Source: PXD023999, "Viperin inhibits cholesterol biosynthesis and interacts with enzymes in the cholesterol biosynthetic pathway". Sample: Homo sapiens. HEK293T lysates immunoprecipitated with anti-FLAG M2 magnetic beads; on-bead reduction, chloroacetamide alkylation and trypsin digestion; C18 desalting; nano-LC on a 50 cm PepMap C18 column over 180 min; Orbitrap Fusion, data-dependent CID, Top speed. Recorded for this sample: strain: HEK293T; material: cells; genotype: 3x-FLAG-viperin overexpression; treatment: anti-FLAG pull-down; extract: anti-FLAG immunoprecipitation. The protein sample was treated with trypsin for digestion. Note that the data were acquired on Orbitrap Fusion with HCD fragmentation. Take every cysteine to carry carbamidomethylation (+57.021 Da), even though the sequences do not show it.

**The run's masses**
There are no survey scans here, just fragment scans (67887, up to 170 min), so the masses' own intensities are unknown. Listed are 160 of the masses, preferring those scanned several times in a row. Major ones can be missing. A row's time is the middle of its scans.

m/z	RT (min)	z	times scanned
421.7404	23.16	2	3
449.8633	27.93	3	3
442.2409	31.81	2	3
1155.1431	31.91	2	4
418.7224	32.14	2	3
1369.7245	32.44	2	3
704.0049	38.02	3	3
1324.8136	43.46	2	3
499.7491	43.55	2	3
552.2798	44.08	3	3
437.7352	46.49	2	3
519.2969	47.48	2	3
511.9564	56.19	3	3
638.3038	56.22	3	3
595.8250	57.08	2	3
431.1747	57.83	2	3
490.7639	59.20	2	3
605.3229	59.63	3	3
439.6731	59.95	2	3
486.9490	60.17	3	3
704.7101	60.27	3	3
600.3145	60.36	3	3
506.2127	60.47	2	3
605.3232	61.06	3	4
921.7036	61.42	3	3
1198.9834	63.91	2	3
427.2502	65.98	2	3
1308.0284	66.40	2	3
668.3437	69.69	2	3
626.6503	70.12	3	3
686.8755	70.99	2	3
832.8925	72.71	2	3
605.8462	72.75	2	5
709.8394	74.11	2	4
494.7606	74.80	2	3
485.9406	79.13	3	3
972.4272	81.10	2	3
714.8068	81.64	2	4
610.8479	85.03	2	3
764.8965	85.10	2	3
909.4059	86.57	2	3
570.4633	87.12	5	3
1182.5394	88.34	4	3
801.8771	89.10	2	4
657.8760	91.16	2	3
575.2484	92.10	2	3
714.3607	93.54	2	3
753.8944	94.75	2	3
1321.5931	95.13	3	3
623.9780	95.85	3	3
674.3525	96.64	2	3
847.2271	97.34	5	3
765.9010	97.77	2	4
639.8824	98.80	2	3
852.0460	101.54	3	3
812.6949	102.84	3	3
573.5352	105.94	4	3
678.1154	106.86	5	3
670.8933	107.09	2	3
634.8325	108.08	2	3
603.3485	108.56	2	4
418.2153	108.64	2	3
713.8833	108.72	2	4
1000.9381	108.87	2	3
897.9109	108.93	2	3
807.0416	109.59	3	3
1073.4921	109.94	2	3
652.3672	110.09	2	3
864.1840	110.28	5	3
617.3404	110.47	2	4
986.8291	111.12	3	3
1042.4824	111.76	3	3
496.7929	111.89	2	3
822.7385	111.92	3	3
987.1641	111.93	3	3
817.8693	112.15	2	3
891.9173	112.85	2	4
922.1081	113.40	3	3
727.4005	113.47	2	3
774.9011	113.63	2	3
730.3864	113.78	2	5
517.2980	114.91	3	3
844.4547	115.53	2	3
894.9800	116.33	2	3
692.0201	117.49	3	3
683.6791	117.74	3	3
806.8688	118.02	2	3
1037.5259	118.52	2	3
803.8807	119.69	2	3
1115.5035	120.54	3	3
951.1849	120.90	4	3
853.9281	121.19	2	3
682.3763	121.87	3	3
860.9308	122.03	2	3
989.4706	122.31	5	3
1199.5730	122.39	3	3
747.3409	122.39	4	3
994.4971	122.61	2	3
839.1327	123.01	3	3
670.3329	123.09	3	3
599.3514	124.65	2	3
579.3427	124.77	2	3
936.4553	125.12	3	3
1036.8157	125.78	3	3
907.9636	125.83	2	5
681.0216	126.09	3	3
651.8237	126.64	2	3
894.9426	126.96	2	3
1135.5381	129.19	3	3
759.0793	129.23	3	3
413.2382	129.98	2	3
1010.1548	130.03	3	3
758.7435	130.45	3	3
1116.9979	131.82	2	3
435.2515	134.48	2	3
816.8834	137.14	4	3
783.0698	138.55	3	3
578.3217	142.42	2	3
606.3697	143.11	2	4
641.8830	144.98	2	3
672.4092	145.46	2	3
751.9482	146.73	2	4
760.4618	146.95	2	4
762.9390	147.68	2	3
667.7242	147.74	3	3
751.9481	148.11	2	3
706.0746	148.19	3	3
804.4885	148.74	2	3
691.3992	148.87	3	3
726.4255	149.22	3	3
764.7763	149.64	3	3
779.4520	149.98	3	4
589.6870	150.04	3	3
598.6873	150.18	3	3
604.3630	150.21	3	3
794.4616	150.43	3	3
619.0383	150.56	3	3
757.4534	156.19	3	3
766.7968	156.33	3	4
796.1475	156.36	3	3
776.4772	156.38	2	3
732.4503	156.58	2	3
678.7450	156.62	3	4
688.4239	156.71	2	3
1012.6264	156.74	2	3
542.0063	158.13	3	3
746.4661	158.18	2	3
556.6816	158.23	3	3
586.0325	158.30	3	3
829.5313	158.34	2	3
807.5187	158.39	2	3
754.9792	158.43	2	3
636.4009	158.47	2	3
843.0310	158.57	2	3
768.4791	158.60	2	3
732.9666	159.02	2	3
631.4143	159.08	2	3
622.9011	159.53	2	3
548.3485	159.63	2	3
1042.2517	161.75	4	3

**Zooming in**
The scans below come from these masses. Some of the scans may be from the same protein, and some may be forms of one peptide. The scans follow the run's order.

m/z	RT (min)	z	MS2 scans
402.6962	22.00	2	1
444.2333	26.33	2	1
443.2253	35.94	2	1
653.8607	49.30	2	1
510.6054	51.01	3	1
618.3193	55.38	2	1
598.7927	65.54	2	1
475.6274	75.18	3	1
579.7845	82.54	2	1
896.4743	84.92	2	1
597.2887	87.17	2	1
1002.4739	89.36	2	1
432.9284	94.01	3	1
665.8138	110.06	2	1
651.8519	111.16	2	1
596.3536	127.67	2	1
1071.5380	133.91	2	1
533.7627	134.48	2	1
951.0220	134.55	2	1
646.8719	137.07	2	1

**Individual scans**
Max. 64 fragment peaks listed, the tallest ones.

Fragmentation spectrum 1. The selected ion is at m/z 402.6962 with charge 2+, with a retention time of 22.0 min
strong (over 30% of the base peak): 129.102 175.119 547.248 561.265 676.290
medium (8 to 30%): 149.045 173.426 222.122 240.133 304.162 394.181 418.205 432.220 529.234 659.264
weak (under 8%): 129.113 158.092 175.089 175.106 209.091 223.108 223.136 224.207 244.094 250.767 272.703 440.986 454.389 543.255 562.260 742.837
Peptide call: KDEAGER
How sure: 99%
Alternatives: n/a
Protein: Polyamine-modulated factor 1-binding protein 1 (PMFBP1, Q8TBY8)
Peaks accounted for: 175.119 y1, 304.162 y2, 432.220 y4, 561.265 y5, 676.290 y6, 158.092 y1-NH3, 543.255 y5-H2O, 659.264 y6-NH3, 394.181 precursor-NH3^2, 129.113 imm. R

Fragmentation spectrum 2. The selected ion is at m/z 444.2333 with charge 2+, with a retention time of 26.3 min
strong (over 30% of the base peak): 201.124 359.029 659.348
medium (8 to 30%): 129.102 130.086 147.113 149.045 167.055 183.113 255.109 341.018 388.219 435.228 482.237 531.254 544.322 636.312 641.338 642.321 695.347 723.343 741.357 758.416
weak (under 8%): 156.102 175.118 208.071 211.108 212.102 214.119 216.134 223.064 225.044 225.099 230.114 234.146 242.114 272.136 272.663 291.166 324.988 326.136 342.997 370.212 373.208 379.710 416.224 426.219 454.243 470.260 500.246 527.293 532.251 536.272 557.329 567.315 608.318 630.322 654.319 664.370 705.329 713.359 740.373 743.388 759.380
Peptide call: EVDRPGSK
How sure: 99%
Alternatives: n/a
Protein: Large ribosomal subunit protein uL3 (RPL3, P39023)
Peaks accounted for: 147.113 y1, 234.146 y2, 291.166 y3, 388.219 y4, 544.322 y5, 272.663 y5^2, 659.348 y6, 758.416 y7, 379.710 y7^2, 500.246 b4, 654.319 b6, 741.357 b7, 129.102 y1-H2O, 130.086 y1-NH3, 216.134 y2-H2O, 370.212 y4-H2O, 527.293 y5-NH3, 641.338 y6-H2O, 642.321 y6-NH3, 211.108 b2-H2O, 326.136 b3-H2O, 482.237 b4-H2O, 242.114 b4-NH3^2, 636.312 b6-H2O, 723.343 b7-H2O, 201.124 a2, 713.359 a7, 435.228 precursor-H2O^2, 272.136 int. DR

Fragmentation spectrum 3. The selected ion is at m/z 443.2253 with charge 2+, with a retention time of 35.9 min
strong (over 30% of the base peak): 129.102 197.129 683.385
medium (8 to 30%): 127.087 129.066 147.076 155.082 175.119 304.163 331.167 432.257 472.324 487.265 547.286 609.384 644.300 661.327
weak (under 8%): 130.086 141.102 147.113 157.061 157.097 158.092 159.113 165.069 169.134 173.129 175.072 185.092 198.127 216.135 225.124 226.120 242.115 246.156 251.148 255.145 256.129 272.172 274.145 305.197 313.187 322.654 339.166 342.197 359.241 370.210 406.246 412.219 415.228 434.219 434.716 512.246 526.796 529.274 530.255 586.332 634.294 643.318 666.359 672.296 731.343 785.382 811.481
Peptide call: [Gln->pyro-Glu]-QINDKER
How sure: 99%
Alternatives: n/a
Protein: Cytosolic iron-sulfur assembly component 2A (CIAO2A, Q9H5X1)
Peaks accounted for: 175.119 y1, 304.163 y2, 432.257 y3, 547.286 y4, 274.145 y4^2, 661.327 y5, 331.167 y5^2, 225.124 b2, 339.166 b3, 158.092 y1-NH3, 415.228 y3-NH3, 529.274 y4-H2O, 530.255 y4-NH3, 643.318 y5-H2O, 644.300 y5-NH3, 322.654 y5-NH3^2, 197.129 a2, 434.219 precursor-H2O^2, 434.716 precursor-NH3^2

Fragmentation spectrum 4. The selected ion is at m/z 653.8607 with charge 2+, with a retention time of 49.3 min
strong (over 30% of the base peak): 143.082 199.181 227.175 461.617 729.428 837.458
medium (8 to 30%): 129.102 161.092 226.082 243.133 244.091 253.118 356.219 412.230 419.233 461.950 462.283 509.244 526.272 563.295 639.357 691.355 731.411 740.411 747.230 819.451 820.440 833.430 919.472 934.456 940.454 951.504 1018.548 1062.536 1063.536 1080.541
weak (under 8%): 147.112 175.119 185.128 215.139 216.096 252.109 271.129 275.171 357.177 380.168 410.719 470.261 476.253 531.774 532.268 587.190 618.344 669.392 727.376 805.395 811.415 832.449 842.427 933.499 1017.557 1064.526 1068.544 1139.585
Peptide call: LLENPTINHQK
How sure: 99%
Alternatives: n/a
Protein: Condensin complex subunit 1 (NCAPD2, Q15021)
Peaks accounted for: 147.112 y1, 275.171 y2, 412.230 y3, 526.272 y4, 639.357 y5, 740.411 y6, 837.458 y7, 419.233 y7^2, 951.504 y8, 476.253 y8^2, 1080.541 y9, 227.175 b2, 356.219 b3, 470.261 b4, 129.102 y1-H2O, 509.244 y4-NH3, 819.451 y7-H2O, 820.440 y7-NH3, 410.719 y7-NH3^2, 933.499 y8-H2O, 1062.536 y9-H2O, 531.774 y9-H2O^2, 532.268 y9-NH3^2, 199.181 a2, 215.139 int. TI, 216.096 int. EN-CO, 226.082 int. EN-H2O, 243.133 int. LE, 244.091 int. EN, 252.109 int. NH, 357.177 int. LEN, 380.168 int. NHQ, 563.295 int. PTINH, 691.355 int. PTINHQ

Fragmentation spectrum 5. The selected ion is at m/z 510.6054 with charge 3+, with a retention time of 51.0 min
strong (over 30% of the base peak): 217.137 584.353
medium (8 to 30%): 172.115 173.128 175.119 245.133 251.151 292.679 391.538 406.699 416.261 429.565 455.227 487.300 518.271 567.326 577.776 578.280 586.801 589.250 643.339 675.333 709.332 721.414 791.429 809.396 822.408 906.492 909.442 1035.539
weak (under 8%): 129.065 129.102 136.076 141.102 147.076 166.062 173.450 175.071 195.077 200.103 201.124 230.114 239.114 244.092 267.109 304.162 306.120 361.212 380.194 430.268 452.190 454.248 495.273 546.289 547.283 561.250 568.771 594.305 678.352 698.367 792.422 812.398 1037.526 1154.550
Peptide call: MLLHEGQHPAQLR
How sure: 99%
Alternatives: n/a
Protein: Pyrroline-5-carboxylate reductase 3 (PYCR3, Q53H96)
Peaks accounted for: 175.119 y1, 416.261 y3, 487.300 y4, 584.353 y5, 292.679 y5^2, 721.414 y6, 361.212 y6^2, 906.492 y8, 1035.539 y9, 518.271 y9^2, 586.801 y10^2, 391.538 y10^3, 643.339 y11^2, 245.133 b2, 495.273 b4, 809.396 b7, 678.352 b12^2, 567.326 y5-NH3, 578.280 y10-NH3^2, 217.137 a2, 200.103 int. AQ, 239.114 int. HE-CO, 251.151 int. LH, 267.109 int. HE, 380.194 int. LHE, 452.190 int. HEGQ

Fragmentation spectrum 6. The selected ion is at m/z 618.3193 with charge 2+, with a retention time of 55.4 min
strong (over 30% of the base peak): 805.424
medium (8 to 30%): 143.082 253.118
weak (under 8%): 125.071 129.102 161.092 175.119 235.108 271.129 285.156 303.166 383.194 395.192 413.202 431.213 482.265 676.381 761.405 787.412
Peptide call: ITDTETMVGIR
How sure: 90%
Alternatives: n/a
Protein: Sentrin-specific protease 2 (SENP2, Q9HC62)
Peaks accounted for: 175.119 y1, 676.381 y6, 805.424 y7, 431.213 b4, 787.412 y7-H2O, 413.202 b4-H2O

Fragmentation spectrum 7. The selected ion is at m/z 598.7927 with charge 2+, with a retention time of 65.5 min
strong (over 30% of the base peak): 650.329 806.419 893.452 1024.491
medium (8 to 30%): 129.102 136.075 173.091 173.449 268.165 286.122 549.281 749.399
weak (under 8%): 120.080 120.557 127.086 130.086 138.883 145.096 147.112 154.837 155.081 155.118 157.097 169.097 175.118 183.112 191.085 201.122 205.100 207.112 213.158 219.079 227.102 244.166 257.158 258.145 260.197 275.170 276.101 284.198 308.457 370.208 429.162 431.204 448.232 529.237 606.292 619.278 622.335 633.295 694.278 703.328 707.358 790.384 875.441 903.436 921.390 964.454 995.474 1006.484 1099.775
Peptide call: ATMSGVTTCLR
How sure: 99%
Alternatives: n/a
Protein: Tubulin beta chain (TUBB, P07437) (or a close relative)
Peaks accounted for: 175.118 y1, 448.232 y3, 549.281 y4, 650.329 y5, 749.399 y6, 806.419 y7, 893.452 y8, 1024.491 y9, 173.091 b2, 431.204 y3-NH3, 633.295 y5-NH3, 875.441 y8-H2O, 1006.484 y9-H2O, 155.081 b2-H2O, 286.122 b3-H2O, 145.096 a2, 129.102 int. GV-CO, 157.097 int. GV, 183.112 int. VT-H2O, 191.085 int. MS-CO, 201.122 int. VT, 219.079 int. MS, 258.145 int. GVT, 276.101 int. MSG

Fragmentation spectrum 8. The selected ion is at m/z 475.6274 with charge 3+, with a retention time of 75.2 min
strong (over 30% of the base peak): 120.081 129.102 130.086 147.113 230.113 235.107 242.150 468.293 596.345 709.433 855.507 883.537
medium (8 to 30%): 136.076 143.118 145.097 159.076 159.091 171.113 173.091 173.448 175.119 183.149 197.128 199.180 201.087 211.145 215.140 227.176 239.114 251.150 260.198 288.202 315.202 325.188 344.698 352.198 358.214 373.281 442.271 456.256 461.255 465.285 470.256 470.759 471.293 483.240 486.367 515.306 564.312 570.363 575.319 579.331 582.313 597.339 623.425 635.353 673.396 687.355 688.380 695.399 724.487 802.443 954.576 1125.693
Peptide call: KTAGLVMTHLILK
How sure: 99%
Alternatives: n/a
Protein: Condensin complex subunit 1 (NCAPD2, Q15021)
Peaks accounted for: 147.113 y1, 260.198 y2, 373.281 y3, 486.367 y4, 623.425 y5, 855.507 y7, 954.576 y8, 358.214 b4, 471.293 b5, 570.363 b6, 802.443 b8, 470.256 b9^2, 129.102 y1-H2O, 130.086 y1-NH3, 461.255 b9-H2O^2, 230.113 int. TAG, 242.150 int. AGL, 352.198 int. THL, 465.285 int. THLI, 483.240 int. MTHL, 470.759 b9^2+i

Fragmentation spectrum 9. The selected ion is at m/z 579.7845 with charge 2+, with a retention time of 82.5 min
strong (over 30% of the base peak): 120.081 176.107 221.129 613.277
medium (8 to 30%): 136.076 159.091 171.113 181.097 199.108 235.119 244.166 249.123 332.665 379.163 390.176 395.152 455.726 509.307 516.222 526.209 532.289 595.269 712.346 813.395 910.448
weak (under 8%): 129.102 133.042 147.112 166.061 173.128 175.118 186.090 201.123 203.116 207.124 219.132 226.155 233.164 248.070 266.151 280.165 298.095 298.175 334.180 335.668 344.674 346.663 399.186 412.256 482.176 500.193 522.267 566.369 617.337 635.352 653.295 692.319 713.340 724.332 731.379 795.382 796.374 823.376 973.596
Peptide call: FTPTVPHCSL
How sure: 99%
Alternatives: n/a
Protein: Cytosolic iron-sulfur assembly component 2A (CIAO2A, Q9H5X1)
Peaks accounted for: 219.132 y2, 379.163 y3, 516.222 y4, 613.277 y5, 712.346 y6, 813.395 y7, 910.448 y8, 455.726 y8^2, 249.123 b2, 201.123 y2-H2O, 595.269 y5-H2O, 795.382 y7-H2O, 221.129 a2, 171.113 int. TP-CO, 181.097 int. TP-H2O, 199.108 int. TP, 207.124 int. PH-CO, 235.119 int. PH, 248.070 int. CS, 280.165 int. PTV-H2O, 298.095 int. HC, 298.175 int. PTV, 395.152 int. PHC, 532.289 int. PTVPH, 692.319 int. PTVPHC, 120.081 imm. F, 133.042 imm. C(cam)

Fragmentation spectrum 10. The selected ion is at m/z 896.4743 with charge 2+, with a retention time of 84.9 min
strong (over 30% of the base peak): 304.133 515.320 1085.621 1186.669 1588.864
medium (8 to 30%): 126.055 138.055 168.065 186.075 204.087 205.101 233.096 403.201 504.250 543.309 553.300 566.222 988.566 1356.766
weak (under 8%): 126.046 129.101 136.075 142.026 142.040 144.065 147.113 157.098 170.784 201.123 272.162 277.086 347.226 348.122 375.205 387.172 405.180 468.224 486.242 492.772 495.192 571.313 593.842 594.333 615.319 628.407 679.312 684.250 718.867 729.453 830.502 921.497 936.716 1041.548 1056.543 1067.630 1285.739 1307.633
Peptide call: TMAVTPGTTTLPATVK and O-linked sugar of composition HexNAc1 (+203.079 Da), position not fixed by the fragments
How sure: 90%
Alternatives: n/a
Protein: Host cell factor 1 (HCFC1, P51610)
Peaks accounted for: 147.113 y1, 347.226 y3, 515.320 y5, 628.407 y6, 729.453 y7, 830.502 y8, 988.566 y10, 1085.621 y11, 543.309 y11^2, 1186.669 y12, 593.842 y12^2, 1285.739 y13, 1356.766 y14, 233.096 b2, 304.133 b3, 403.201 b4, 504.250 b5, 129.101 y1-H2O, 486.242 b5-H2O, 1056.543 b11-H2O, 205.101 a2, 375.205 a4, 138.055 HexNAc fragment, 144.065 HexNAc fragment, 168.065 HexNAc-2H2O, 186.075 HexNAc-H2O, 204.087 HexNAc, 1588.864 Y0, 201.123 int. VT, 272.162 int. AVT, 571.313 int. PGTTTL

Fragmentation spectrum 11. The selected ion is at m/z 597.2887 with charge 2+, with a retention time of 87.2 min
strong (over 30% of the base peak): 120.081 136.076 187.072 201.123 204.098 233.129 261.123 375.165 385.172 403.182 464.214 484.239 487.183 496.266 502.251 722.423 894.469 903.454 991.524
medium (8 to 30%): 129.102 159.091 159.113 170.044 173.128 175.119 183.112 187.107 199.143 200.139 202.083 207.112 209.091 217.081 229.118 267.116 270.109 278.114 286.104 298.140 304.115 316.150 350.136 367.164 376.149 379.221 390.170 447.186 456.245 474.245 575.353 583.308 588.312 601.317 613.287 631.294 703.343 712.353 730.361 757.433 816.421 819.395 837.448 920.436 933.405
Peptide call: VSDTVVEPYNA
How sure: 99%
Alternatives: n/a
Protein: Tubulin beta chain (TUBB, P07437) (or a close relative)
Peaks accounted for: 204.098 y2, 367.164 y3, 464.214 y4, 187.107 b2, 403.182 b4, 502.251 b5, 601.317 b6, 730.361 b7, 187.072 y2-NH3, 350.136 y3-NH3, 447.186 y4-NH3, 385.172 b4-H2O, 484.239 b5-H2O, 583.308 b6-H2O, 712.353 b7-H2O, 159.113 a2, 286.104 int. SDT-H2O, 298.140 int. DTV-H2O, 304.115 int. SDT, 316.150 int. DTV, 375.165 int. PYN, 136.076 imm. Y

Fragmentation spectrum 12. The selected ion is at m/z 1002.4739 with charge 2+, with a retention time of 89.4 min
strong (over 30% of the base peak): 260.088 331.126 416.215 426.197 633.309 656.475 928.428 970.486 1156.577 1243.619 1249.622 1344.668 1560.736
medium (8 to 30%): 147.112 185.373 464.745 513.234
Peptide call: GSDALSETSSVSHIEDLEK
How sure: 99%
Alternatives: n/a
Protein: Pyridoxal-dependent decarboxylase domain-containing protein 1 (PDXDC1, Q6P996)
Peaks accounted for: 147.112 y1, 633.309 y5, 970.486 y8, 1156.577 y10, 1243.619 y11, 1344.668 y12, 1560.736 y14, 260.088 b3, 331.126 b4, 426.197 b5-H2O, 513.234 b6-H2O

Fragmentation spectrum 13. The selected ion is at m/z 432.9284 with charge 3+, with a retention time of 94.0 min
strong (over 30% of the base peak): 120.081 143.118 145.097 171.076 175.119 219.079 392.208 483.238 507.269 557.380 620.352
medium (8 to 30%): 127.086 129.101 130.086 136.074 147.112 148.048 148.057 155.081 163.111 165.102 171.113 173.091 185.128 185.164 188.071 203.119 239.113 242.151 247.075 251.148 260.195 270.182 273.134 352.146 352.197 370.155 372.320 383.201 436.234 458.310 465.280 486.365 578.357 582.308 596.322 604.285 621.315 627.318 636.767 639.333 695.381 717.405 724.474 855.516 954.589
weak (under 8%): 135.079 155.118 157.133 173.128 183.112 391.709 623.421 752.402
Compared with scan 8, this peptide measures about 128.10 Da lighter. Shared peaks include that scan's y1, y2, y4, y5, y7 and y8.
Peptide call: TAGLVMTHLILK
How sure: 99%
Alternatives: n/a
Protein: Condensin complex subunit 1 (NCAPD2, Q15021)
Peaks accounted for: 147.112 y1, 260.195 y2, 486.365 y4, 623.421 y5, 724.474 y6, 855.516 y7, 954.589 y8, 173.091 b2, 129.101 y1-H2O, 130.086 y1-NH3, 155.081 b2-H2O, 145.097 a2, 242.151 int. AGL, 270.182 int. GLV, 352.197 int. THL, 370.155 int. MTH, 465.280 int. THLI, 483.238 int. MTHL

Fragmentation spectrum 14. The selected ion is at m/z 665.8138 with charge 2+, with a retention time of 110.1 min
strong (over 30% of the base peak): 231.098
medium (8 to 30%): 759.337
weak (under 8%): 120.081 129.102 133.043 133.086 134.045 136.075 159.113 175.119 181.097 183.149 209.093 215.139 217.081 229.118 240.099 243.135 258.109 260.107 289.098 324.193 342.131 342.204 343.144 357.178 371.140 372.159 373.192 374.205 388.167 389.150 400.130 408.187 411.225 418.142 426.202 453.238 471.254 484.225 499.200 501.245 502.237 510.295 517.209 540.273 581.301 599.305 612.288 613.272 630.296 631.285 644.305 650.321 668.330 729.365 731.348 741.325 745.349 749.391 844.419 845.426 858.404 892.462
Peptide call: EIVEQCVLEPD
How sure: 99%
Alternatives: n/a
Protein: Cytosolic iron-sulfur assembly component 2A (CIAO2A, Q9H5X1)
Peaks accounted for: 134.045 y1, 231.098 y2, 243.135 b2, 342.204 b3, 599.305 b5, 759.337 b6, 858.404 b7, 342.131 y3-H2O, 324.193 b3-H2O, 453.238 b4-H2O, 741.325 b6-H2O, 215.139 a2, 229.118 int. VE, 240.099 int. EQ-H2O, 258.109 int. EQ, 260.107 int. CV, 289.098 int. QC, 357.178 int. VEQ, 373.192 int. CVL, 388.167 int. QCV, 400.130 int. EQC-H2O, 418.142 int. EQC, 502.237 int. CVLE, 517.209 int. VEQC, 133.043 imm. C(cam)

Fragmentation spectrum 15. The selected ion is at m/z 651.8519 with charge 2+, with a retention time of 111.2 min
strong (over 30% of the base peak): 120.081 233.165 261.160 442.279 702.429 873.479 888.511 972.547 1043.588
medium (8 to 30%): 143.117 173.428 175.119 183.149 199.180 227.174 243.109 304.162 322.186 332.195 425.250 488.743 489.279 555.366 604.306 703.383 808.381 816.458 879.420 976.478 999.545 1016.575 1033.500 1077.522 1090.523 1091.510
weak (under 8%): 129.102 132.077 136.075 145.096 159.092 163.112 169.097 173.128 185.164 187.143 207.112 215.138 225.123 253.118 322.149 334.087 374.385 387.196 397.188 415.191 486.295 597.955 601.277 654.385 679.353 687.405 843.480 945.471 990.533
Peptide call: ATNQWFIPAVR
How sure: 98%
Alternatives: n/a
Protein: Host cell factor 1 (HCFC1, P51610) (or a close relative)
Peaks accounted for: 175.119 y1, 442.279 y4, 555.366 y5, 702.429 y6, 888.511 y7, 1016.575 y8, 415.191 b4, 601.277 b5, 425.250 y4-NH3, 999.545 y8-NH3, 397.188 b4-H2O, 145.096 a2, 120.081 imm. F, 159.092 imm. W

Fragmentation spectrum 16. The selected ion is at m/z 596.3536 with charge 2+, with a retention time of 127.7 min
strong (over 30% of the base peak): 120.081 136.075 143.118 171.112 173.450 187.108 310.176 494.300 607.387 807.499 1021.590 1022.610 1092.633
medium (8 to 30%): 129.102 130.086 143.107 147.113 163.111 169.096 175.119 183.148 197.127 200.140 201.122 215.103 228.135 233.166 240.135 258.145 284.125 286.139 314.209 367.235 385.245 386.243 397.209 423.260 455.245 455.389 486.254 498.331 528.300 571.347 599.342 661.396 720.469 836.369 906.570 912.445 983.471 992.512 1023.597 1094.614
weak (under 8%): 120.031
Peptide call: VAN[Deamidated]VSLLALYK
How sure: 99%
Alternatives: n/a
Protein: Small ribosomal subunit protein uS12 (RPS23, P62266)
Peaks accounted for: 147.113 y1, 310.176 y2, 423.260 y3, 494.300 y4, 607.387 y5, 720.469 y6, 807.499 y7, 906.570 y8, 1021.590 y9, 1092.633 y10, 171.112 b2, 286.139 b3, 129.102 y1-H2O, 130.086 y1-NH3, 143.118 a2, 258.145 a3, 169.096 int. VS-H2O, 187.108 int. VS, 201.122 int. SL, 215.103 int. N[Deamidated]V, 314.209 int. SLL, 385.245 int. SLLA, 136.075 imm. Y

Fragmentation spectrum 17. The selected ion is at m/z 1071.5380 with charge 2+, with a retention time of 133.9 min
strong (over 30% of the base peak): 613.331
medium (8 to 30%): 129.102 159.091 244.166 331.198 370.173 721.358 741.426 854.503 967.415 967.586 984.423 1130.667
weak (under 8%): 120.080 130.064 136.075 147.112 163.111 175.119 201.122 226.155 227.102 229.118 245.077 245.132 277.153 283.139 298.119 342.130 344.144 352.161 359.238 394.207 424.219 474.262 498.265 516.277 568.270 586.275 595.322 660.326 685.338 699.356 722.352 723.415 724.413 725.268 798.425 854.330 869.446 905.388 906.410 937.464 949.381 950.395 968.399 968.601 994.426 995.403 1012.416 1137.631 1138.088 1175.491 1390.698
Peptide call: no peptide assigned

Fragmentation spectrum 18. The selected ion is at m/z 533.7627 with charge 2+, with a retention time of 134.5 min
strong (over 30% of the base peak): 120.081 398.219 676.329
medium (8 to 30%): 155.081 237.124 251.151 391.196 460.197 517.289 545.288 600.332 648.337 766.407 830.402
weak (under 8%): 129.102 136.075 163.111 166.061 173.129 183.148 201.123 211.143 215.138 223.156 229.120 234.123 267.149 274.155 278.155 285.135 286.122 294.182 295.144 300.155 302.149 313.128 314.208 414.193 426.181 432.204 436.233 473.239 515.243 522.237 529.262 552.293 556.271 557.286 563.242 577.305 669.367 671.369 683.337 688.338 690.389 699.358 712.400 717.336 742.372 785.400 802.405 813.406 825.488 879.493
Peptide call: LHFFMPGFA
How sure: 95%
Alternatives: n/a
Protein: Tubulin beta chain (TUBB, P07437) (or a close relative)
Peaks accounted for: 237.124 y2, 391.196 y4, 522.237 y5, 251.151 b2, 398.219 b3, 545.288 b4, 676.329 b5, 830.402 b7, 223.156 a2, 517.289 a4, 648.337 a5, 802.405 a7, 155.081 int. PG, 267.149 int. FF-CO, 285.135 int. HF, 286.122 int. MPG, 295.144 int. FF, 302.149 int. PGF, 432.204 int. HFF, 563.242 int. HFFM, 120.081 imm. F

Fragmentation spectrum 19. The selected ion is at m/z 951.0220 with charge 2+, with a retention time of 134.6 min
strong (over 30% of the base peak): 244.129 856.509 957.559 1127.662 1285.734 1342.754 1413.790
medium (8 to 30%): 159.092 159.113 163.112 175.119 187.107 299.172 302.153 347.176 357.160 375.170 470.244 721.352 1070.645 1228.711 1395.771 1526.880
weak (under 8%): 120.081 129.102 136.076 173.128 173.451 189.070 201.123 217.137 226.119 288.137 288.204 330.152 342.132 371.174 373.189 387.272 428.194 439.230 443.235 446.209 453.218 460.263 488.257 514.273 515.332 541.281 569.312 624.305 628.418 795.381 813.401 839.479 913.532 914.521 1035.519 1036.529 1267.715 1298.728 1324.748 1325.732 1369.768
Peptide call: SVGMIAGGTGITPMLQVIR
How sure: 99%
Alternatives: n/a
Protein: NADH-cytochrome b5 reductase 3 (CYB5R3, P00387)
Peaks accounted for: 175.119 y1, 288.204 y2, 387.272 y3, 515.332 y4, 628.418 y5, 856.509 y7, 957.559 y8, 1070.645 y9, 1127.662 y10, 1228.711 y11, 1285.734 y12, 1342.754 y13, 1413.790 y14, 1526.880 y15, 187.107 b2, 244.129 b3, 375.170 b4, 488.257 b5, 839.479 y7-NH3, 1267.715 y12-H2O, 1324.748 y13-H2O, 1325.732 y13-NH3, 1395.771 y14-H2O, 226.119 b3-H2O, 357.160 b4-H2O, 470.244 b5-H2O, 541.281 b6-H2O, 813.401 b10-H2O, 159.113 a2, 347.176 a4, 460.263 a5, 189.070 int. GM, 288.137 int. VGM, 299.172 int. IAGG, 302.153 int. GMI, 330.152 int. TPM, 373.189 int. MLQ, 443.235 int. ITPM, 569.312 int. PMLQV

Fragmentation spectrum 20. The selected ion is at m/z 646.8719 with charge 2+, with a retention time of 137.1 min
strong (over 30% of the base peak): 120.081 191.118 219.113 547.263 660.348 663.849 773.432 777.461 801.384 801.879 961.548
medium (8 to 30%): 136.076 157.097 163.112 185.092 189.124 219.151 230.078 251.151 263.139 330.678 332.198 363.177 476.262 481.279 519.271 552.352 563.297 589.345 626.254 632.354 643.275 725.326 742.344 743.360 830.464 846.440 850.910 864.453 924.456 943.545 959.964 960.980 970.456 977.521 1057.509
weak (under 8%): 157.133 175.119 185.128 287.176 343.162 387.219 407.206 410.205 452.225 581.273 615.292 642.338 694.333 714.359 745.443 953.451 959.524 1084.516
Peptide call: FALPSPQHILGL
How sure: 65%
Alternatives: n/a
Protein: NADH-cytochrome b5 reductase 3 (CYB5R3, P00387), if the peptide is right
Peaks accounted for: 189.124 y2, 552.352 y5, 777.461 y7, 961.548 y9, 481.279 y9^2, 219.113 b2, 332.198 b3, 943.545 y9-H2O, 191.118 a2, 363.177 int. PQH, 410.205 int. PSPQ, 476.262 int. PQHI, 547.263 int. PSPQH, 589.345 int. PQHIL, 660.348 int. PSPQHI, 120.081 imm. F

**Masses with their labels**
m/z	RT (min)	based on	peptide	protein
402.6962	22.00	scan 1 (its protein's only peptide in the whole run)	KDEAGER	PMFBP1 (rests on one peptide)
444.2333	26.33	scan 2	EVDRPGSK	RPL3
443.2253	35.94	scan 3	[Gln->pyro-Glu]-QINDKER	CIAO2A
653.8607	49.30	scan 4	LLENPTINHQK	NCAPD2
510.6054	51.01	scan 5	MLLHEGQHPAQLR	PYCR3
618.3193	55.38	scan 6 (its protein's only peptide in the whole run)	ITDTETMVGIR	SENP2 (rests on one peptide)
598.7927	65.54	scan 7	ATMSGVTTCLR	TUBB (or a close relative)
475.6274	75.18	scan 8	KTAGLVMTHLILK	NCAPD2
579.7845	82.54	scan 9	FTPTVPHCSL	CIAO2A
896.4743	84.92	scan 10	TMAVTPGTTTLPATVK and O-linked sugar of composition HexNAc1 (+203.079 Da), position not fixed by the fragments	HCFC1
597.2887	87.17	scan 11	VSDTVVEPYNA	TUBB (or a close relative)
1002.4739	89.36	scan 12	GSDALSETSSVSHIEDLEK	PDXDC1
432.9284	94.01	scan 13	TAGLVMTHLILK	NCAPD2
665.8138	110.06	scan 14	EIVEQCVLEPD	CIAO2A
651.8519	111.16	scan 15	ATNQWFIPAVR	HCFC1 (or a close relative)
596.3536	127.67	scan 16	VAN[Deamidated]VSLLALYK	RPS23
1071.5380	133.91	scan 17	unlabelled	-
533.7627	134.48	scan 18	LHFFMPGFA	TUBB (or a close relative)
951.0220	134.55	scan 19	SVGMIAGGTGITPMLQVIR	CYB5R3
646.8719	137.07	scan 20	FALPSPQHILGL (uncertain)	CYB5R3, if the peptide is right

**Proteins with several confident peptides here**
- Scans 3, 9 and 14: 3 peptides of Cytosolic iron-sulfur assembly component 2A (CIAO2A, Q9H5X1). These scans cover residues 83-92, 132-138 and 150-160 of its 160 residues.
- Scans 4, 8 and 13: 3 peptides of Condensin complex subunit 1 (NCAPD2, Q15021). These scans cover residues 205-215 and 1110-1122 of its 1401 residues.
- Scans 7, 11 and 18: 3 peptides of Tubulin beta chain (TUBB, P07437). These scans cover residues 175-185, 231-241 and 263-271 of its 444 residues. Each could also come from a close relative.
- Scans 10 and 15: 2 peptides of Host cell factor 1 (HCFC1, P51610). These scans cover residues 65-75 and 579-594 of its 2035 residues. 1 of the peptides could also come from a close relative.